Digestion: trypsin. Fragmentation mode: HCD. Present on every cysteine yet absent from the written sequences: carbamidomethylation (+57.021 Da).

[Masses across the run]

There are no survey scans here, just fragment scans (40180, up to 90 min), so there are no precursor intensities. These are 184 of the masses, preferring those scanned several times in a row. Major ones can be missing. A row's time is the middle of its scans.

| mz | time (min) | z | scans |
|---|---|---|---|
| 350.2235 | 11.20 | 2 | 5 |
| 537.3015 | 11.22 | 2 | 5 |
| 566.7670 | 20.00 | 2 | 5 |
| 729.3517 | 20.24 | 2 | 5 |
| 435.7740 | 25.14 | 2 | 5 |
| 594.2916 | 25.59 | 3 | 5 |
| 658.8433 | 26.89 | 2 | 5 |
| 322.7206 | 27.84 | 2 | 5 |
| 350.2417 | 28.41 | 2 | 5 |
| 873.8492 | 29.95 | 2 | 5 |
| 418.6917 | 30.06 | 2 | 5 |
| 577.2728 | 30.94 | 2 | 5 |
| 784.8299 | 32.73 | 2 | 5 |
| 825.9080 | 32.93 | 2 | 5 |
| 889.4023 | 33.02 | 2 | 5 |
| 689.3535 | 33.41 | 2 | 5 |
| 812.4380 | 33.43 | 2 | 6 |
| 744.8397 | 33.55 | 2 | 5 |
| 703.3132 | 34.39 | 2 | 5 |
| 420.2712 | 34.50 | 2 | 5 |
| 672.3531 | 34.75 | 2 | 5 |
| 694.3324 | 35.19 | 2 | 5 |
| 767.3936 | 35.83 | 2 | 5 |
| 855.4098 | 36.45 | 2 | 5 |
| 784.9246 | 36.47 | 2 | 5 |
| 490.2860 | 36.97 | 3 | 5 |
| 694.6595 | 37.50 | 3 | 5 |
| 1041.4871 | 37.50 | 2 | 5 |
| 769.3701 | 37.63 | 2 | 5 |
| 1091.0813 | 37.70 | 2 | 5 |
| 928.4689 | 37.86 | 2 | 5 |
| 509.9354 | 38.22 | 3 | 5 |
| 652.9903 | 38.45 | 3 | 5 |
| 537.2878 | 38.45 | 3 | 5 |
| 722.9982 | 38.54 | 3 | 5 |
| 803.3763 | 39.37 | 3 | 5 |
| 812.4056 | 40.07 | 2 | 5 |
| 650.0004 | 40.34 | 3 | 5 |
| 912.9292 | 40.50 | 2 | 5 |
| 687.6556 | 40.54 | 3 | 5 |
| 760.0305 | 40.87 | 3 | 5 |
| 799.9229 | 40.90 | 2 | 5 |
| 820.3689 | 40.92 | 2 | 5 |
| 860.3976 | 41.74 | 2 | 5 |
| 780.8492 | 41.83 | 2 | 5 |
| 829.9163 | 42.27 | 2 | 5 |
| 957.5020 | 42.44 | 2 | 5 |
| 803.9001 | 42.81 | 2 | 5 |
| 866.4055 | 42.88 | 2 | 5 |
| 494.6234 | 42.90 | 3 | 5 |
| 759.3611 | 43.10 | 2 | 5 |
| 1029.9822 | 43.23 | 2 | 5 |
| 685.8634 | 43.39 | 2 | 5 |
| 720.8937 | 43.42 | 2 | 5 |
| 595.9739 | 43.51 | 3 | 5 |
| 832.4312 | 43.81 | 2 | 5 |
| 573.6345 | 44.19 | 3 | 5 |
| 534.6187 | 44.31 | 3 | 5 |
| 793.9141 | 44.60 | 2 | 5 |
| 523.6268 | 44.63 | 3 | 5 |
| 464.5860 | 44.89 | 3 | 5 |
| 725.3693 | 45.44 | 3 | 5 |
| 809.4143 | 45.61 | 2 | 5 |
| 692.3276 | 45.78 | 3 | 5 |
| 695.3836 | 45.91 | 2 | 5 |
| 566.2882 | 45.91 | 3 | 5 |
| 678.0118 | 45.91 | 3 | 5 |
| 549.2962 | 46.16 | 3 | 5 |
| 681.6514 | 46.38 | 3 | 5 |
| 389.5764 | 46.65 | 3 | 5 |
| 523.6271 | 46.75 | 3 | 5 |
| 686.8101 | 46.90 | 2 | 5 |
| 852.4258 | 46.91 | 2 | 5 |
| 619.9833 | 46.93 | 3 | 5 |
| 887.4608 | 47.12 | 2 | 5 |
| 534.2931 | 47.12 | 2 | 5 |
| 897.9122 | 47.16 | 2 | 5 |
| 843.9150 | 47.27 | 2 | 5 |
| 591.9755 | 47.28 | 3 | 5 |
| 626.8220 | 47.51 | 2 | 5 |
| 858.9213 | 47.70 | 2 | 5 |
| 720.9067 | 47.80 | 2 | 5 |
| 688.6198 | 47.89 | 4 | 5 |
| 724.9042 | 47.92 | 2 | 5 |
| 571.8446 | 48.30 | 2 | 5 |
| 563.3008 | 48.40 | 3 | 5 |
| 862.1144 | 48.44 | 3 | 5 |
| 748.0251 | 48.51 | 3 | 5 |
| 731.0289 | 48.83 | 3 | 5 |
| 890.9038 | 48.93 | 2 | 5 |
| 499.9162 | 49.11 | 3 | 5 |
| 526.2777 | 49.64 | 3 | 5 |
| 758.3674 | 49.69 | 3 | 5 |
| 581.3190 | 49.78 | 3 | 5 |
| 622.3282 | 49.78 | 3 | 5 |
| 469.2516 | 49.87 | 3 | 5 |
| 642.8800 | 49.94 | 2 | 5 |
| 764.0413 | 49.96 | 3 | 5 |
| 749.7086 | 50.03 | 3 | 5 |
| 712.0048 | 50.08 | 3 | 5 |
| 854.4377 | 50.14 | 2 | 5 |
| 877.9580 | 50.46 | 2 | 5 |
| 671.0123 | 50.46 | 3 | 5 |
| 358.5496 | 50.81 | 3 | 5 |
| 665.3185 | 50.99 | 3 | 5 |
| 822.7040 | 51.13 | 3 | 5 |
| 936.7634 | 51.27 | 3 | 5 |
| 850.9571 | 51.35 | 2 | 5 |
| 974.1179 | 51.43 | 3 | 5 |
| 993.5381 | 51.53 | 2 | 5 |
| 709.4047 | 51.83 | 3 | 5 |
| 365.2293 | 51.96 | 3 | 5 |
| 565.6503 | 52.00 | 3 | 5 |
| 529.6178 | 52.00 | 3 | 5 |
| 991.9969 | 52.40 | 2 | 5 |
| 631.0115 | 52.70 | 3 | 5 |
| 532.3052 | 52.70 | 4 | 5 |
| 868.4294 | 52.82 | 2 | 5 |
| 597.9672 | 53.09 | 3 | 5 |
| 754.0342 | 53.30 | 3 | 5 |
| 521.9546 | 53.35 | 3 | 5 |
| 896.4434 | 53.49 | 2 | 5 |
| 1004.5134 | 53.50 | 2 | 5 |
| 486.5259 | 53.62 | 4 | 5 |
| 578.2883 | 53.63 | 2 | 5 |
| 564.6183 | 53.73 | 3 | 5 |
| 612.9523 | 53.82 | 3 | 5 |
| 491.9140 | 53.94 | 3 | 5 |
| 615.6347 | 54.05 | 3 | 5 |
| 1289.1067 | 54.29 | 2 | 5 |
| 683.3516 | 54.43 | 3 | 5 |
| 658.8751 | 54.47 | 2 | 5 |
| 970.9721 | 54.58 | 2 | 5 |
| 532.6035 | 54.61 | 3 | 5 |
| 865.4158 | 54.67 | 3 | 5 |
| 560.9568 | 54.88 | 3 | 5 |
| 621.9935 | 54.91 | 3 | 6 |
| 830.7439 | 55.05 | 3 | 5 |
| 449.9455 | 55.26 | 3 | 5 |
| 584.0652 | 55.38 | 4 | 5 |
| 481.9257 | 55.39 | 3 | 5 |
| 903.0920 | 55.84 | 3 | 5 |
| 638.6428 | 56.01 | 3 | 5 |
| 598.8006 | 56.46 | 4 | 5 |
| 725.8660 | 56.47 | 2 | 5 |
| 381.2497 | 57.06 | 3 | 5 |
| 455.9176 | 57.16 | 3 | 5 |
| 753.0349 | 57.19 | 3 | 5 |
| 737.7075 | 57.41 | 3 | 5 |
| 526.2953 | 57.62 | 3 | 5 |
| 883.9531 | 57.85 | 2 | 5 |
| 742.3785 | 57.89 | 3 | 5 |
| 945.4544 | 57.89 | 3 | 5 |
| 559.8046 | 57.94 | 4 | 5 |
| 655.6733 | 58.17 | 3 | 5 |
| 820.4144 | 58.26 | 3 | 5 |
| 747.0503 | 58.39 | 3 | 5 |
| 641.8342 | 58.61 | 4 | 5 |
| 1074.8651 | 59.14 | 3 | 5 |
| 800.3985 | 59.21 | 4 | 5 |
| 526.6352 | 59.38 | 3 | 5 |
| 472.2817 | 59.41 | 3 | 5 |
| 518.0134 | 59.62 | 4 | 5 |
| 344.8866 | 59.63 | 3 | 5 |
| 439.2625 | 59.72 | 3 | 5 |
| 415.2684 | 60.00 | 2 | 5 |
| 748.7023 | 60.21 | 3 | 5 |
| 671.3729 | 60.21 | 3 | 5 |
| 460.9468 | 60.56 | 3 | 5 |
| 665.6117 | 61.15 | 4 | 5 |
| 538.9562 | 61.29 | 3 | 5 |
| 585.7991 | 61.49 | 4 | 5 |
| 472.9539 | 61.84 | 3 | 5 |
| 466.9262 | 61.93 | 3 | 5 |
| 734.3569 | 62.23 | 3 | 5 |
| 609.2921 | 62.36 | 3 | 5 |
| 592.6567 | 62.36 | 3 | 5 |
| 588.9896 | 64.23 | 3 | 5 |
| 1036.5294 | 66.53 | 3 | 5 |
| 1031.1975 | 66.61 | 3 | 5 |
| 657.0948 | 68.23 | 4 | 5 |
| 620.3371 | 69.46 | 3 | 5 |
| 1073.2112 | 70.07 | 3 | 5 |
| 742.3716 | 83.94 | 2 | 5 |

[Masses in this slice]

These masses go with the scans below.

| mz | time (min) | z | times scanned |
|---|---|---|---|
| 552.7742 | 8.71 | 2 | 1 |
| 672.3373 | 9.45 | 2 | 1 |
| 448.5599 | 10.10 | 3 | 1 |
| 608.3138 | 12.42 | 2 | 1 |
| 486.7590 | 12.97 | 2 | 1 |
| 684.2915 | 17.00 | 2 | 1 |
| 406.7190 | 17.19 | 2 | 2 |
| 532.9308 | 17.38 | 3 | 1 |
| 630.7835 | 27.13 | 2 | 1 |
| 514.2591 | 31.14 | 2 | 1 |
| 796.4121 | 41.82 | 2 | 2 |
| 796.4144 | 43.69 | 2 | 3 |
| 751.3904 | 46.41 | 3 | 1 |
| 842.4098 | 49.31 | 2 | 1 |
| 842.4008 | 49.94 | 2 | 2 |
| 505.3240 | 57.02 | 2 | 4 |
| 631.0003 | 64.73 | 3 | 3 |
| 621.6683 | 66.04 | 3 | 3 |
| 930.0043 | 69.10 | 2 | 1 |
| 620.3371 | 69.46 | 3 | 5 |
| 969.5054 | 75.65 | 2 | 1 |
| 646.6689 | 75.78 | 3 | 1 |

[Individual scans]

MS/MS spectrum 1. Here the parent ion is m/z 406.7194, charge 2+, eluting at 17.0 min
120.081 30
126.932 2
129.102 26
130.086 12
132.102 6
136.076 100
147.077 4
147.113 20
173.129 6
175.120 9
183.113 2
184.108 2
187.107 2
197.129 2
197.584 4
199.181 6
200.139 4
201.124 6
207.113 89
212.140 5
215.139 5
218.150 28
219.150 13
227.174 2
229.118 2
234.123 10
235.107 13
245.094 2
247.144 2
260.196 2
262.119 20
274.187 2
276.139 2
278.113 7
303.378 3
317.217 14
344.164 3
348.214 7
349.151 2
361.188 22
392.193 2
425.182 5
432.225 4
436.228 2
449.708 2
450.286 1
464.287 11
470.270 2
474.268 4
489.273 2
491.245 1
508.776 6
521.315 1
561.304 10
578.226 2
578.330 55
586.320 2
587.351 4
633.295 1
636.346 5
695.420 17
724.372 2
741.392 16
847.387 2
Fragment matches:
mz,ion
147.113,y1
218.150,y2
317.217,y3
464.287,y4
578.330,y5
741.392,y6
235.107,b2
349.151,b3
129.102,y1-H2O
130.086,y1-NH3
200.139,y2-H2O
201.124,y2-NH3
561.304,y5-NH3
724.372,y6-NH3
207.113,a2
219.150,internal FV-CO
234.123,internal NF-CO
247.144,internal FV
262.119,internal NF
278.113,internal YN
361.188,internal NFV
425.182,internal YNF
432.225,internal NFVA
120.081,immonium F
136.076,immonium Y
Call: AYNFVAK 99%

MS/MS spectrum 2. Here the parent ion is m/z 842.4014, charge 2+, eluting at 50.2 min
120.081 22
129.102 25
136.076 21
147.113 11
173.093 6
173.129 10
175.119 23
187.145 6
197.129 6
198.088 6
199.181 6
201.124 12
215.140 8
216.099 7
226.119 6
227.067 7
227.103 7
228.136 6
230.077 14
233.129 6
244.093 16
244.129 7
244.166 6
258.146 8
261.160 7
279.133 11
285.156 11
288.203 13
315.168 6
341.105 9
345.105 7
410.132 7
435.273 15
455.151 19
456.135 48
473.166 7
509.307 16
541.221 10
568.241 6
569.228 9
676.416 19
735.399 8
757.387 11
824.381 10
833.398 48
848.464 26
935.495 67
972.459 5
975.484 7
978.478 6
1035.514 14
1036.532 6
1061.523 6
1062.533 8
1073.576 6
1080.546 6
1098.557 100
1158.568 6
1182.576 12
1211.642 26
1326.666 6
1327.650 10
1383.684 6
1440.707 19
Fragment matches:
mz,ion
175.119,y1
288.203,y2
435.273,y3
676.416,y5
848.464,y7
935.495,y8
1098.557,y9
1211.642,y10
1326.666,y11
1383.684,y12
1440.707,y13
244.093,b2
473.166,b5
1080.546,y9-H2O
227.067,b2-NH3
341.105,b4-NH3
455.151,b5-H2O
456.135,b5-NH3
568.241,b6-H2O
216.099,a2
833.398,p-H2O++
230.077,internal DGG
261.160,internal IF
345.105,internal DGGD
120.081,immonium F
136.076,immonium Y
Call: QDGGDIYSGDQIFLR 99%

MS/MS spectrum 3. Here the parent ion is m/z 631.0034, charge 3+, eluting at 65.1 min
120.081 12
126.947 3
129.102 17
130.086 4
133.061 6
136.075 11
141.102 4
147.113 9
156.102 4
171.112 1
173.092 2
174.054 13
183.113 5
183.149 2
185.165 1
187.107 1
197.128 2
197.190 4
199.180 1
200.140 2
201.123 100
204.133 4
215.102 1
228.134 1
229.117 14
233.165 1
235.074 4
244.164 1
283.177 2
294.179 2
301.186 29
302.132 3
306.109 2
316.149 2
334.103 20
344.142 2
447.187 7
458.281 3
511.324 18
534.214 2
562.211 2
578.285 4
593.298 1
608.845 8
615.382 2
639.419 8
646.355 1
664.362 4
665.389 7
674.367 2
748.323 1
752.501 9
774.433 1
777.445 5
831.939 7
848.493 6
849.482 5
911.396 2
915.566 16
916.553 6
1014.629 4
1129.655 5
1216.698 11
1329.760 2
Fragment matches:
mz,ion
147.113,y1
204.133,y2
301.186,y3
511.324,y5
639.419,y6
752.501,y7
915.566,y8
458.281,y8++
1014.629,y9
1129.655,y10
1216.698,y11
608.845,y11++
1329.760,y12
665.389,y12++
774.433,y13++
831.939,y14++
229.117,b2
344.142,b3
562.211,b4
129.102,y1-H2O
130.086,y1-NH3
187.107,y2-NH3
283.177,y3-H2O
201.123,a2
316.149,a3
534.214,a4
215.102,internal DV
302.132,internal SDV
306.109,internal DW(diox)-CO
334.103,internal DW(diox)
447.187,internal IDW(diox)
136.075,immonium Y
Call: DIDW(diox)LSDVYLKPLPGK 90%

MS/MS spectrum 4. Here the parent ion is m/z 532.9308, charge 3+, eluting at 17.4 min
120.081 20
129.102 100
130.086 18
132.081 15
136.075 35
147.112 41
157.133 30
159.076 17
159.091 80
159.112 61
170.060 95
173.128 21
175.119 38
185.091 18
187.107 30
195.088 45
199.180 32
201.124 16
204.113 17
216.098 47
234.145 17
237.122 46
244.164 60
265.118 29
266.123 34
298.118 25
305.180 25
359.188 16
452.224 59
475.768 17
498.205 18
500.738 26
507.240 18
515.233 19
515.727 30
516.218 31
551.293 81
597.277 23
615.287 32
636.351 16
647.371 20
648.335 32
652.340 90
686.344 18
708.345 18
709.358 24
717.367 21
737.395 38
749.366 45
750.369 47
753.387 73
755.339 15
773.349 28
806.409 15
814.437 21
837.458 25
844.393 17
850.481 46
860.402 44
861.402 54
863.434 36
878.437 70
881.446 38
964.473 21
Fragment matches:
mz,ion
175.119,y1
452.224,y3
551.293,y4
652.340,y5
753.387,y6
881.446,y8
195.088,b2
266.123,b3
516.218,b5
615.287,b6
773.349,b8
844.393,b9
806.409,y7-H2O
863.434,y8-H2O
498.205,b5-H2O
597.277,b6-H2O
755.339,b8-H2O
136.075,immonium Y
Call: GHAYSVTGATTVNYR 99%

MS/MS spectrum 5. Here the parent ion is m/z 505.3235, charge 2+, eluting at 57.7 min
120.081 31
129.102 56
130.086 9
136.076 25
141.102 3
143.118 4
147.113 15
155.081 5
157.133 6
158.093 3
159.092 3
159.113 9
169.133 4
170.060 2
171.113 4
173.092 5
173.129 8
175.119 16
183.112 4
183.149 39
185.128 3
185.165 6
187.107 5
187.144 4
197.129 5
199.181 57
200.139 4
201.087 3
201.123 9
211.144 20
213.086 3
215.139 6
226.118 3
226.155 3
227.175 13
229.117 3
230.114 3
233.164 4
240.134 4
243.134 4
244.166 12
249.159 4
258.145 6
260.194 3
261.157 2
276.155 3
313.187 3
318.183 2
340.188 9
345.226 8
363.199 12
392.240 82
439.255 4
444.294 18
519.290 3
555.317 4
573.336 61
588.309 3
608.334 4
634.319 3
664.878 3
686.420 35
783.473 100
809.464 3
Fragment matches:
mz,ion
175.119,y1
345.226,y3
444.294,y4
573.336,y5
686.420,y6
783.473,y7
392.240,y7++
227.175,b2
158.093,y1-NH3
199.181,a2
143.118,internal GI-CO
171.113,internal GI
183.149,internal IP-CO
201.123,internal EV-CO
211.144,internal IP
215.139,internal LE-CO
229.117,internal EV
243.134,internal LE
340.188,internal PLE
439.255,internal PLEV
Call: LIPLEVGIR 95%

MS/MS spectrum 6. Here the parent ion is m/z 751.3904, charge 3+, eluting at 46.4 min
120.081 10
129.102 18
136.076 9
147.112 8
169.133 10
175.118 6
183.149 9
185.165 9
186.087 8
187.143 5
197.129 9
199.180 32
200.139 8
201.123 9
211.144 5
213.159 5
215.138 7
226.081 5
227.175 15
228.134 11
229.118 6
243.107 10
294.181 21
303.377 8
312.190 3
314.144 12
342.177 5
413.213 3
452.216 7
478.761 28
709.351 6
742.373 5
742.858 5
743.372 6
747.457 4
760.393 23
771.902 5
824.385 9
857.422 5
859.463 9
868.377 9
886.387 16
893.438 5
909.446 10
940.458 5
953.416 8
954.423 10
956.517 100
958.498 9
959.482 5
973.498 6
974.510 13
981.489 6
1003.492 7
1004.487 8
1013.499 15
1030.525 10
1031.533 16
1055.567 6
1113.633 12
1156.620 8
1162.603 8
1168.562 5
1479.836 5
Fragment matches:
mz,ion
175.118,y1
760.393,y7
859.463,y8
956.517,y9
478.761,y9++
1055.567,y10
1156.620,y11
186.087,b2
314.144,b3
413.213,b4
886.387,b9
742.373,y7-H2O
743.372,y7-NH3
868.377,b9-H2O
294.181,internal PIT-H2O
312.190,internal PIT
Call: GQQVEDTGAPITVPVGEQTLGR 90%

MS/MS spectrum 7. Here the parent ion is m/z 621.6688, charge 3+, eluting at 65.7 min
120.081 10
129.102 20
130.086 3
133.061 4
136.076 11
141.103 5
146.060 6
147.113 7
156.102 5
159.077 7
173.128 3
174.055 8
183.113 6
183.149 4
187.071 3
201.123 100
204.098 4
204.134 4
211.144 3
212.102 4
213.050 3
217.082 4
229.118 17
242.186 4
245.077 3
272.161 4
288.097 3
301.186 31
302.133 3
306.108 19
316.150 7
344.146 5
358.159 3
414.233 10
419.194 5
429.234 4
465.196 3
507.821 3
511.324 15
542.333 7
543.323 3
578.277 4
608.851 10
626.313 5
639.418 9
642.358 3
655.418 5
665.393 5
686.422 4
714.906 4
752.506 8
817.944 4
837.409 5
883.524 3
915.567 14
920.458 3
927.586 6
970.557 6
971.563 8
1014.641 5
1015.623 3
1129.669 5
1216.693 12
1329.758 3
Compared with scan 3, the neutral mass is about 28.00 Da lighter. Recurring here: scan 3's y6, y7, y8, y9, y10, y11, y11++ and y12++. Shifted by that mass, divided by the ion's charge: that scan's y14++ to 817.944.
Fragment matches:
mz,ion
147.113,y1
204.134,y2
301.186,y3
511.324,y5
639.418,y6
752.506,y7
915.567,y8
1014.641,y9
507.821,y9++
1129.669,y10
1216.693,y11
608.851,y11++
665.393,y12++
817.944,y14++
229.118,b2
344.146,b3
129.102,y1-H2O
130.086,y1-NH3
201.123,a2
316.150,a3
183.149,internal PL-CO
211.144,internal PL
242.186,internal LK
302.133,internal SDV
306.108,internal DW(kyn)
419.194,internal IDW(kyn)
465.196,internal SDVY
136.076,immonium Y
Call: DIDW(kyn)LSDVYLKPLPGK 90%

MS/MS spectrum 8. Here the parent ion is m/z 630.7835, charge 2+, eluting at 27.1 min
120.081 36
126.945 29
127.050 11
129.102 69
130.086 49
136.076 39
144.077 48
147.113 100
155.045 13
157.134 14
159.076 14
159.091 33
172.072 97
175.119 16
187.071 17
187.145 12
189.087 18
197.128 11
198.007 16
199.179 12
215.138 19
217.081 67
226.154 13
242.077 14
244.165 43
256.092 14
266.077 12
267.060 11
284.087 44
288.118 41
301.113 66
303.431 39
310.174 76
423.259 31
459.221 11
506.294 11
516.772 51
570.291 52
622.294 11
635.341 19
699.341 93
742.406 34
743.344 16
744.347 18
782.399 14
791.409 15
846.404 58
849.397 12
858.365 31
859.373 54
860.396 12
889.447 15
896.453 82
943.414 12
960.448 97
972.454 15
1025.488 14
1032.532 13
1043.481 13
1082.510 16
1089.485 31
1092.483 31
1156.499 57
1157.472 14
Fragment matches:
mz,ion
147.113,y1
310.174,y2
423.259,y3
570.291,y4
699.341,y5
846.404,y6
960.448,y7
1089.485,y8
172.072,b2
301.113,b3
129.102,y1-H2O
130.086,y1-NH3
506.294,y4-CH4SO
635.341,y5-CH4SO
896.453,y7-CH4SO
943.414,y7-NH3
1025.488,y8-CH4SO
1082.510,y9-CH4SO
155.045,b2-NH3
284.087,b3-NH3
144.077,a2
159.076,internal GE-CO
187.071,internal GE
120.081,immonium F
136.076,immonium Y
Call: NGENFEM(ox)LYK 99%

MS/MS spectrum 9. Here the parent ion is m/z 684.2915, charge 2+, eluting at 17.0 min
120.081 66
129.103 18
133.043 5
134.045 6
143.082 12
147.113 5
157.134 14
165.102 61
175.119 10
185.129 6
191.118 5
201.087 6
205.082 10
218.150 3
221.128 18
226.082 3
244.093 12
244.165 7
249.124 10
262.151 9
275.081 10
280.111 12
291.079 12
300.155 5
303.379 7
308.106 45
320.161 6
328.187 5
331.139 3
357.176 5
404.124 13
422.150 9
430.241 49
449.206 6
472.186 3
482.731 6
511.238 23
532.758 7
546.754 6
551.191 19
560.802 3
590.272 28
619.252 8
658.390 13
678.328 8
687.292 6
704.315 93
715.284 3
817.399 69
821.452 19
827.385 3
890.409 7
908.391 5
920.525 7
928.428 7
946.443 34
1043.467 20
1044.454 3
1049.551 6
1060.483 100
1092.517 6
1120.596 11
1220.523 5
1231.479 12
Fragment matches:
mz,ion
175.119,y1
262.151,y2
430.241,y4
590.272,y5
704.315,y6
817.399,y7
946.443,y8
1060.483,y9
1220.523,y10
308.106,b2
422.150,b3
551.191,b4
687.292,y6-NH3
928.428,y8-H2O
1043.467,y9-NH3
280.111,a2
226.082,internal NE-H2O
244.093,internal NE
275.081,internal CN
357.176,internal NEI
404.124,internal CNE
120.081,immonium F
133.043,immonium C(cam)
Call: FCNEINCPASR 90%

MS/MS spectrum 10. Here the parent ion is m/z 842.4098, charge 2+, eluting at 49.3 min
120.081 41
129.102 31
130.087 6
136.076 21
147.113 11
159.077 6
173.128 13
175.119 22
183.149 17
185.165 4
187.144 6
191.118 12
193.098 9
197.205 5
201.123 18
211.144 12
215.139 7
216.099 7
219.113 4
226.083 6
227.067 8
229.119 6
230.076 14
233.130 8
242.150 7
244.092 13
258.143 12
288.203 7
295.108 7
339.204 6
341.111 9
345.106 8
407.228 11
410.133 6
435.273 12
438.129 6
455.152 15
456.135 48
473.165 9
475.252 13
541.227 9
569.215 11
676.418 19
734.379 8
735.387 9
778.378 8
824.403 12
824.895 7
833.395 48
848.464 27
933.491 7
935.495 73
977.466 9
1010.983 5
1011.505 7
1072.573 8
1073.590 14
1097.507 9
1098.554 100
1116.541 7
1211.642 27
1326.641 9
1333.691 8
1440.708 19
The same precursor as scan 2. Recurring here: that scan's y2, y3, y5, y7, y8, y9, y10 and y13.
Fragment matches:
mz,ion
175.119,y1
288.203,y2
435.273,y3
676.418,y5
848.464,y7
935.495,y8
1098.554,y9
1211.642,y10
1440.708,y13
778.378,y14++
244.092,b2
473.165,b5
226.083,b2-H2O
227.067,b2-NH3
341.111,b4-NH3
455.152,b5-H2O
456.135,b5-NH3
569.215,b6-NH3
216.099,a2
833.395,p-H2O++
201.123,internal DI-CO
229.119,internal DI
230.076,internal DGG
242.150,internal QI
345.106,internal DGGD
120.081,immonium F
136.076,immonium Y
Call: QDGGDIYSGDQIFLR 90%

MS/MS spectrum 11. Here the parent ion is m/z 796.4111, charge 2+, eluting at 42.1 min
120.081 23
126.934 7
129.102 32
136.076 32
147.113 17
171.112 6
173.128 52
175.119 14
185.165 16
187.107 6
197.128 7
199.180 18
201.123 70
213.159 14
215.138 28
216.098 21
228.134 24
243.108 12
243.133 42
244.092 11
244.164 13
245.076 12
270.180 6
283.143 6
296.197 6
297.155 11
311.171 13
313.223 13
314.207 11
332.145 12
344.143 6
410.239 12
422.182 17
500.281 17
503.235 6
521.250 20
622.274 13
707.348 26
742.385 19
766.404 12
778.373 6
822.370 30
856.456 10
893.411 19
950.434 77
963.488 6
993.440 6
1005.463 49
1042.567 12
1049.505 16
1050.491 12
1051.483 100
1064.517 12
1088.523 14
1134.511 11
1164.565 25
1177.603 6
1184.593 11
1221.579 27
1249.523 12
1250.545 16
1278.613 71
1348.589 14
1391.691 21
Fragment matches:
mz,ion
175.119,y1
422.182,y3
521.250,y4
707.348,y6
822.370,y7
893.411,y8
950.434,y9
1051.483,y10
1164.565,y11
1221.579,y12
1278.613,y13
1391.691,y14
201.123,b2
314.207,b3
503.235,y4-H2O
296.197,b3-H2O
410.239,b5-H2O
173.128,a2
171.112,internal IG
185.165,internal VI-CO
187.107,internal SV
197.128,internal LT-H2O
213.159,internal VI
215.138,internal LT
228.134,internal IGG
244.092,internal GAD
270.180,internal VIG
Call: TVIGGLTGADSVVCSR 99%

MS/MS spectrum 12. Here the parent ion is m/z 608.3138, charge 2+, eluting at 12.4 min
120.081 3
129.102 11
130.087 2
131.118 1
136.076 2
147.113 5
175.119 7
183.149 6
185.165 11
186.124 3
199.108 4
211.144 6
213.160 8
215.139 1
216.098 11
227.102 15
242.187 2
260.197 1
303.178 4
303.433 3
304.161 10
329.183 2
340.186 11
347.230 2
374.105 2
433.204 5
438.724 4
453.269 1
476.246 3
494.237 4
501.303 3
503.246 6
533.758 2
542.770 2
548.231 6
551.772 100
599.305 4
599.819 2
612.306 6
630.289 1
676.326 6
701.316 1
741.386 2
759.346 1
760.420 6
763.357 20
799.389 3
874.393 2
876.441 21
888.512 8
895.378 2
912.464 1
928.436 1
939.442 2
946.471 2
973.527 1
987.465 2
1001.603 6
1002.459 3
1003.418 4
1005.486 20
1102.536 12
Fragment matches:
mz,ion
175.119,y1
304.161,y2
433.204,y3
548.231,y4
676.326,y5
763.357,y6
876.441,y7
438.724,y7++
1005.486,y8
503.246,y8++
1102.536,y9
551.772,y9++
211.144,b2
340.186,b3
453.269,b4
912.464,b8
987.465,y8-H2O
494.237,y8-H2O++
542.770,y9-H2O++
183.149,a2
599.305,p-H2O++
199.108,internal PE-CO
227.102,internal PE
Call: IPELSKDEER 99%
Likely interfering peptide: SQLKEANVSLK, charge 2, m/z 608.85; its peaks: y1 147.113, b2 216.098, y2 260.197, b3 329.183, y3 347.230, y7 760.420, y8 888.512, y9 1001.603

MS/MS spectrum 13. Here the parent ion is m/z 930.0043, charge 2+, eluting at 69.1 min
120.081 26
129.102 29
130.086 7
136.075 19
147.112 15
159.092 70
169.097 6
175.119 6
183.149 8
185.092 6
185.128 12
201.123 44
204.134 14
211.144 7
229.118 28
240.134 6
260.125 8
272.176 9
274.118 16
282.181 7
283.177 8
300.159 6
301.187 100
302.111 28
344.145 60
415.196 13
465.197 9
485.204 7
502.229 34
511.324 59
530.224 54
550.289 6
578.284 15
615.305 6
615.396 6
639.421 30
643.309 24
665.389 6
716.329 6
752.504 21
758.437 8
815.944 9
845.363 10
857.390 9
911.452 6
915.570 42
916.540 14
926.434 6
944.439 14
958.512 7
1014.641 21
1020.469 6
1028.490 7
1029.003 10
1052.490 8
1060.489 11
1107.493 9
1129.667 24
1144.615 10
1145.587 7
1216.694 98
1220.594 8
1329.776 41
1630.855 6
Relative to scan 7, this peptide measures about 3.99 Da lighter. Shared peaks include scan 7's y5, y6, y7, y8, y9, y10, y11 and y12++. Moved by the same mass, divided by the ion's charge: scan 7's y14++ to 815.944.
Fragment matches:
mz,ion
147.112,y1
204.134,y2
301.187,y3
511.324,y5
639.421,y6
752.504,y7
915.570,y8
1014.641,y9
1129.667,y10
1216.694,y11
1329.776,y12
665.389,y12++
758.437,y13++
815.944,y14++
229.118,b2
344.145,b3
530.224,b4
643.309,b5
845.363,b7
944.439,b8
1107.493,b9
1220.594,b10
129.102,y1-H2O
130.086,y1-NH3
283.177,y3-H2O
926.434,b8-H2O
201.123,a2
502.229,a4
183.149,internal PL-CO
211.144,internal PL
274.118,internal DW-CO
302.111,internal DW
415.196,internal IDW
465.197,internal SDVY
136.075,immonium Y
159.092,immonium W
Call: DIDWLSDVYLKPLPGK 99%

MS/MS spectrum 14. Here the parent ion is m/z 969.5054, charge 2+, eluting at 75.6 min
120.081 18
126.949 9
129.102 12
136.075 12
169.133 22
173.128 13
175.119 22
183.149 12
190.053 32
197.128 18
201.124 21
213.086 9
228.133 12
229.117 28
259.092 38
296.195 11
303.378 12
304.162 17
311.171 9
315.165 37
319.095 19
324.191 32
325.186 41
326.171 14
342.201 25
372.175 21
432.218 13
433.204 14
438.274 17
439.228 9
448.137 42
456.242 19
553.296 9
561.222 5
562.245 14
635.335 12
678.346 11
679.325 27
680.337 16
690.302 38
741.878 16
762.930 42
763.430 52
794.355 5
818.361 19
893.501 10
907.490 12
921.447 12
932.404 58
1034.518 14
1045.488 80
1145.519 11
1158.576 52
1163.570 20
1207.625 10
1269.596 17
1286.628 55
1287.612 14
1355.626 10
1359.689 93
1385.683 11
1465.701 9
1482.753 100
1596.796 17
Fragment matches:
mz,ion
175.119,y1
304.162,y2
433.204,y3
562.245,y4
690.302,y6
818.361,y7
932.404,y8
1045.488,y9
1158.576,y10
1286.628,y11
1482.753,y13
741.878,y13++
1596.796,y14
229.117,b2
342.201,b3
456.242,b4
553.296,b5
893.501,b8
1269.596,y11-NH3
324.191,b3-H2O
635.335,b6-NH3
201.124,a2
169.133,internal PV-CO
197.128,internal PV
228.133,internal LN
259.092,internal EE
311.171,internal NPV
315.165,internal SLN
325.186,internal LNP
439.228,internal NPVQ
Call: (ac)-VSLNPVQILNQGAEEER 99%

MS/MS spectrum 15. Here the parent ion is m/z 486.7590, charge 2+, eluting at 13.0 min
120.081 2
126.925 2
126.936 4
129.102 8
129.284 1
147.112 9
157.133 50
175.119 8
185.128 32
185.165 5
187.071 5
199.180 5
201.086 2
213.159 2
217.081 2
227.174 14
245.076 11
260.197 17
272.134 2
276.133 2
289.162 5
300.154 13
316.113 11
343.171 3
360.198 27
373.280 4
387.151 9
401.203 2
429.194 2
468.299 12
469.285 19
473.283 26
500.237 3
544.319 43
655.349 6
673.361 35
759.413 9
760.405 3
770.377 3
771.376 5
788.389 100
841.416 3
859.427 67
Fragment matches:
mz,ion
175.119,y1
289.162,y2
360.198,y3
473.283,y4
544.319,y5
673.361,y6
788.389,y7
859.427,y8
185.128,b2
300.154,b3
429.194,b4
500.237,b5
272.134,y2-NH3
343.171,y3-NH3
655.349,y6-H2O
770.377,y7-H2O
841.416,y8-H2O
157.133,a2
401.203,a4
187.071,internal AD
201.086,internal EA
217.081,internal DE-CO
245.076,internal DE
316.113,internal ADE
387.151,internal ADEA
Call: IADEAIANR 99%

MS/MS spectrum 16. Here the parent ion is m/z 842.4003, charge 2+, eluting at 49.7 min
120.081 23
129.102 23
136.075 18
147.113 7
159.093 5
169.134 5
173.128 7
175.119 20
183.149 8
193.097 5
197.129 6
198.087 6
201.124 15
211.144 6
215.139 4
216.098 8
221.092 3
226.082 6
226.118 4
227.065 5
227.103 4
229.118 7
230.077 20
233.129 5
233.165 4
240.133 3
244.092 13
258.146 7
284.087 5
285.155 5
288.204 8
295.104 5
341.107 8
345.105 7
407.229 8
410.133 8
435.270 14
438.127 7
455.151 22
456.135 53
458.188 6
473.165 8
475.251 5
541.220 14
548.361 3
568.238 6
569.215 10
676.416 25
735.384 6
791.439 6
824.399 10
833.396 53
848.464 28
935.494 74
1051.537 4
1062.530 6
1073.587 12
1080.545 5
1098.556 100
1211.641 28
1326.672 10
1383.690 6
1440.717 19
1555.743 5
Same precursor as scan 2. The peaks in common include scan 2's y5, y7, y8, y9, y10, y11, y12 and y13.
Fragment matches:
mz,ion
175.119,y1
288.204,y2
435.270,y3
548.361,y4
676.416,y5
791.439,y6
848.464,y7
935.494,y8
1098.556,y9
1211.641,y10
1326.672,y11
1383.690,y12
1440.717,y13
1555.743,y14
244.092,b2
473.165,b5
1080.545,y9-H2O
226.082,b2-H2O
227.065,b2-NH3
284.087,b3-NH3
341.107,b4-NH3
455.151,b5-H2O
456.135,b5-NH3
568.238,b6-H2O
569.215,b6-NH3
216.098,a2
833.396,p-H2O++
201.124,internal DI-CO
229.118,internal DI
230.077,internal DGG
345.105,internal DGGD
120.081,immonium F
136.075,immonium Y
Call: QDGGDIYSGDQIFLR 99%

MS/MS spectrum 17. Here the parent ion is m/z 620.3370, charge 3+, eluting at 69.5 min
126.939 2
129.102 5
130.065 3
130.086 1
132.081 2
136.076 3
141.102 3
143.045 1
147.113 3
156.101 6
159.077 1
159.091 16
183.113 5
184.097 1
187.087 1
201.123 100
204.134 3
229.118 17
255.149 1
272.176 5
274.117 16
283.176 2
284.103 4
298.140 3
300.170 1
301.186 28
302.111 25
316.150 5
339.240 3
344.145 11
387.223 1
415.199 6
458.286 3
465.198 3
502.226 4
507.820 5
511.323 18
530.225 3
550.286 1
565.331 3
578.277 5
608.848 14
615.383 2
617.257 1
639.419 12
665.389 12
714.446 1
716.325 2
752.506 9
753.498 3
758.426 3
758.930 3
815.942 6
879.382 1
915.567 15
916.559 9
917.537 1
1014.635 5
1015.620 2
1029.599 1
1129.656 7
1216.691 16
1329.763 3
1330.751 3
Same neutral mass as scan 13, at another charge and at about the same time. The peaks in common include scan 13's y8, y9, y10, y11, y12, y12++, y13++ and y14++.
Fragment matches:
mz,ion
147.113,y1
204.134,y2
301.186,y3
511.323,y5
639.419,y6
752.506,y7
915.567,y8
458.286,y8++
1014.635,y9
507.820,y9++
1129.656,y10
565.331,y10++
1216.691,y11
608.848,y11++
1329.763,y12
665.389,y12++
758.426,y13++
815.942,y14++
229.118,b2
344.145,b3
530.225,b4
129.102,y1-H2O
130.086,y1-NH3
283.176,y3-H2O
201.123,a2
316.150,a3
502.226,a4
272.176,internal WL-CO
274.117,internal DW-CO
300.170,internal WL
302.111,internal DW
339.240,internal LKP
415.199,internal IDW
465.198,internal SDVY
136.076,immonium Y
159.091,immonium W
758.930,y13++ isotope
Call: DIDWLSDVYLKPLPGK 99%

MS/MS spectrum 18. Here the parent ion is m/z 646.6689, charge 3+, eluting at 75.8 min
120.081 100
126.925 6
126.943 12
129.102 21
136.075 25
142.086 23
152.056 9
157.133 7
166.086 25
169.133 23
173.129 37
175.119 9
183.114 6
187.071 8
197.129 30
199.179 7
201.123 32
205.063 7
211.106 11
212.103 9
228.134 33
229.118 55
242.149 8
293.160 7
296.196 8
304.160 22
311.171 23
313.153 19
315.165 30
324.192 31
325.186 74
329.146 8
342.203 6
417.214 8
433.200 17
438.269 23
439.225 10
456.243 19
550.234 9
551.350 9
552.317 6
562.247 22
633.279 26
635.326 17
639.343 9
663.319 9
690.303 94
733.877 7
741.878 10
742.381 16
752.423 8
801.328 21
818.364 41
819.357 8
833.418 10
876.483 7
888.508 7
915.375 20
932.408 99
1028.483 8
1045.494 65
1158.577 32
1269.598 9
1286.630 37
The same neutral mass as scan 14, at another charge and at about the same time. The peaks in common include that scan's y4, y6, y7, y8, y9, y10, y11 and y13++.
Fragment matches:
mz,ion
175.119,y1
304.160,y2
433.200,y3
562.247,y4
633.279,y5
690.303,y6
818.364,y7
932.408,y8
1045.494,y9
1158.577,y10
1286.630,y11
741.878,y13++
142.086,b1
229.118,b2
342.203,b3
456.243,b4
801.328,y7-NH3
915.375,y8-NH3
1269.598,y11-NH3
211.106,b2-H2O
324.192,b3-H2O
439.225,b4-NH3
876.483,b8-NH3
201.123,a2
169.133,internal PV-CO
197.129,internal PV
212.103,internal NP
228.134,internal LN
242.149,internal QI
311.171,internal NPV
315.165,internal SLN
325.186,internal LNP
438.269,internal PVQI
742.381,y13++ isotope
Call: (ac)-VSLNPVQILNQGAEEER 99%

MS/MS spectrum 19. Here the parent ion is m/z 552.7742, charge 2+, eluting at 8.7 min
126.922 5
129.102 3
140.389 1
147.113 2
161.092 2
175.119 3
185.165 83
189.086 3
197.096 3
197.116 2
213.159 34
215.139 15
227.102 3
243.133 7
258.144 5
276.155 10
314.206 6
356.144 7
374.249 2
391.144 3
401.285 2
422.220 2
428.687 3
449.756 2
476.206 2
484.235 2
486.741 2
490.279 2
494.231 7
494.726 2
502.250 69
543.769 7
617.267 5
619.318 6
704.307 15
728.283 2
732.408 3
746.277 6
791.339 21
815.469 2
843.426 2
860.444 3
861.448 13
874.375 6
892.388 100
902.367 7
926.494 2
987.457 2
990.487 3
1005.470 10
Fragment matches:
mz,ion
147.113,y1
276.155,y2
502.250,y4
704.307,y6
791.339,y7
892.388,y8
1005.470,y9
213.159,b2
314.206,b3
129.102,y1-H2O
258.144,y2-H2O
484.235,y4-H2O
874.375,y8-H2O
987.457,y9-H2O
494.231,y9-H2O++
494.726,y9-NH3++
185.165,a2
543.769,p-H2O++
161.092,internal TS-CO
189.086,internal TS
215.139,internal LT
227.102,internal PE
356.144,internal PEE
391.144,internal TSSD
Call: VLTSSDPEEK 99%

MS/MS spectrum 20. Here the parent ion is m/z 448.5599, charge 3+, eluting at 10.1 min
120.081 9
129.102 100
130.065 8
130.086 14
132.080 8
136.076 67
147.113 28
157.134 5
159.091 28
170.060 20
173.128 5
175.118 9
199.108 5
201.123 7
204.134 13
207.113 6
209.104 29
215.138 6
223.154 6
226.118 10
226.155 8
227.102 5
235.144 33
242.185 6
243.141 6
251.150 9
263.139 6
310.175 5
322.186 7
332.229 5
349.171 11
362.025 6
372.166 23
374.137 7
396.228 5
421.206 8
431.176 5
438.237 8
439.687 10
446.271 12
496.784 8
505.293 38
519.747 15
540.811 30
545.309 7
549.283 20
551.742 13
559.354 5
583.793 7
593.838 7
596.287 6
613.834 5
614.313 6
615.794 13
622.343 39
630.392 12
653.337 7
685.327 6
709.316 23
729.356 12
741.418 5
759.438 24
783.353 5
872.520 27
Fragment matches:
mz,ion
147.113,y1
310.175,y2
438.237,y3
729.356,y5
551.742,y8++
615.794,y9++
242.185,b2
129.102,y1-H2O
130.086,y1-NH3
421.206,y3-NH3
519.747,y8-CH4SO++
583.793,y9-CH4SO++
136.076,immonium Y
Call: LKPEM(ox)YQQYK 99%
Likely interfering peptide: VYAHIEAINKGK, charge 3, m/z 448.25; its peaks: y2 204.134, b2 263.139, y3 332.229, y4 446.271, y5 559.354, y6 630.392, y7 759.438, y8 872.520

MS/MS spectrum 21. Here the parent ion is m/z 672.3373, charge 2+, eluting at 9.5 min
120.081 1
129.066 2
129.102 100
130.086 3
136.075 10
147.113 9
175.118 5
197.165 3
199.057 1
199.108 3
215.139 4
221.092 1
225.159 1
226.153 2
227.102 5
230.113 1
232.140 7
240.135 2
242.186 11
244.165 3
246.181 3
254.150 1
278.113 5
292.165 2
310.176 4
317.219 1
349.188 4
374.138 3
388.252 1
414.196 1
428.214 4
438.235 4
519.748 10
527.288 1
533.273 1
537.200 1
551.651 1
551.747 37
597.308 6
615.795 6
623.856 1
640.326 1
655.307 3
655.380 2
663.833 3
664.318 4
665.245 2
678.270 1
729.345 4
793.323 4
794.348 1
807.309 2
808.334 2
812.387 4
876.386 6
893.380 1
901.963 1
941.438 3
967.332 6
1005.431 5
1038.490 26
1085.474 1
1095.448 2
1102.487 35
Same neutral mass as scan 20, in a different charge state. The peaks in common include scan 20's b2, y1, y2, y3, y8++ and y9++.
Fragment matches:
mz,ion
147.113,y1
310.176,y2
438.235,y3
876.386,y6
1005.431,y7
1102.487,y8
551.747,y8++
615.795,y9++
242.186,b2
129.102,y1-H2O
130.086,y1-NH3
292.165,y2-H2O
812.387,y6-CH4SO
941.438,y7-CH4SO
1038.490,y8-CH4SO
519.748,y8-CH4SO++
225.159,b2-NH3
597.308,b5-H2O
374.138,internal PEM(ox)
537.200,internal PEM(ox)Y
793.323,internal PEM(ox)YQQ
136.075,immonium Y
Call: LKPEM(ox)YQQYK 99%

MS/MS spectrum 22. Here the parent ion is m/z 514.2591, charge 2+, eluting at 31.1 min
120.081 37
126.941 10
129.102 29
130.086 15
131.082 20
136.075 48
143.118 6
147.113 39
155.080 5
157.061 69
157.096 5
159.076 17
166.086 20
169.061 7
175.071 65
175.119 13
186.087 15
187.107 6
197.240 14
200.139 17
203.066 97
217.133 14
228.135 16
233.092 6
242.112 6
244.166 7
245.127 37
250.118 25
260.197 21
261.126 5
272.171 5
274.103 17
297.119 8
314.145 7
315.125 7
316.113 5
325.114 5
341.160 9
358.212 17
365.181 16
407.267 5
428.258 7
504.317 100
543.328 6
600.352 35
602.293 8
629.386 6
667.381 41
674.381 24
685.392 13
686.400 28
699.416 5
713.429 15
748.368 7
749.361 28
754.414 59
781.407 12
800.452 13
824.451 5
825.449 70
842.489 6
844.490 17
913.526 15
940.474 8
Fragment matches:
mz,ion
147.113,y1
260.197,y2
407.267,y3
504.317,y4
667.381,y5
754.414,y6
825.449,y7
940.474,y8
203.066,b2
274.103,b3
129.102,y1-H2O
130.086,y1-NH3
175.071,a2
131.082,internal AS-CO
159.076,internal AS
217.133,internal PF-CO
245.127,internal PF
358.212,internal PFI
120.081,immonium F
136.075,immonium Y
Call: SDASYPFIK 50% / SDASYPFLK 50%
The I/L forms fit the peaks equally well.

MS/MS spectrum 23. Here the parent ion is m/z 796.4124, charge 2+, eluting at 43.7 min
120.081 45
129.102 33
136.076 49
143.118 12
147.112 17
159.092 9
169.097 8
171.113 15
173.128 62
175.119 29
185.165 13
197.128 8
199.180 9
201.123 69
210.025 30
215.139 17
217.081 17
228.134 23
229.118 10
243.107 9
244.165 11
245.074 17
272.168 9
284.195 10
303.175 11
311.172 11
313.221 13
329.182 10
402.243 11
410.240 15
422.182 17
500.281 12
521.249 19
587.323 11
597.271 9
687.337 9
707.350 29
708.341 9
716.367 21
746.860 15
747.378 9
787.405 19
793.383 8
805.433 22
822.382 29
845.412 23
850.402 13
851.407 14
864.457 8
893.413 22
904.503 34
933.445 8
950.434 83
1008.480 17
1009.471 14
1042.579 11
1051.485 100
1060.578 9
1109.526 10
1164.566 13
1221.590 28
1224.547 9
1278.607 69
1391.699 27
The same precursor as scan 11, but 2 min later. Shared peaks include that scan's y7, y8, y9, y10, y11, y12, y13 and y14.
Fragment matches:
mz,ion
175.119,y1
422.182,y3
521.249,y4
707.350,y6
822.382,y7
893.413,y8
950.434,y9
1051.485,y10
1164.566,y11
1221.590,y12
1278.607,y13
1391.699,y14
201.123,b2
410.240,b5-H2O
173.128,a2
787.405,p-H2O++
143.118,internal IG-CO
171.113,internal IG
197.128,internal LT-H2O
215.139,internal LT
228.134,internal IGG
329.182,internal GGLT
Call: TVIGGLTGADSVVCSR 99%

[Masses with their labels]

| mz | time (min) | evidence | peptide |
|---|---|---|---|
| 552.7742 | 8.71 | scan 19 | VLTSSDPEEK |
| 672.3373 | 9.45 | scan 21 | LKPEM(ox)YQQYK |
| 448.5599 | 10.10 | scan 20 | LKPEM(ox)YQQYK |
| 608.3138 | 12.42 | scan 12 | IPELSKDEER |
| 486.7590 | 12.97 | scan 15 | IADEAIANR |
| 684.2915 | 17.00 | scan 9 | FCNEINCPASR |
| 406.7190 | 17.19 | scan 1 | AYNFVAK |
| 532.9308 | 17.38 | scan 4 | GHAYSVTGATTVNYR |
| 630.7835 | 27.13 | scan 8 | NGENFEM(ox)LYK |
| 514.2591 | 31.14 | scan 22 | SDASYPFIK (I or L uncertain) |
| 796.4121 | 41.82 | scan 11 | TVIGGLTGADSVVCSR |
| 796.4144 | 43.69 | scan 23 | TVIGGLTGADSVVCSR |
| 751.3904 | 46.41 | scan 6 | GQQVEDTGAPITVPVGEQTLGR |
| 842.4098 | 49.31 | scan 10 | QDGGDIYSGDQIFLR |
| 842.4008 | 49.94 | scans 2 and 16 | QDGGDIYSGDQIFLR |
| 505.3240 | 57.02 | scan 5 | LIPLEVGIR |
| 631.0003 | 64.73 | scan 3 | DIDW(diox)LSDVYLKPLPGK |
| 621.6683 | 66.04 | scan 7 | DIDW(kyn)LSDVYLKPLPGK |
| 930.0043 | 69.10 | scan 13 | DIDWLSDVYLKPLPGK |
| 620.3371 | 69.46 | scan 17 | DIDWLSDVYLKPLPGK |
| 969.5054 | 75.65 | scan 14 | (ac)-VSLNPVQILNQGAEEER |
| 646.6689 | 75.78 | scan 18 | (ac)-VSLNPVQILNQGAEEER |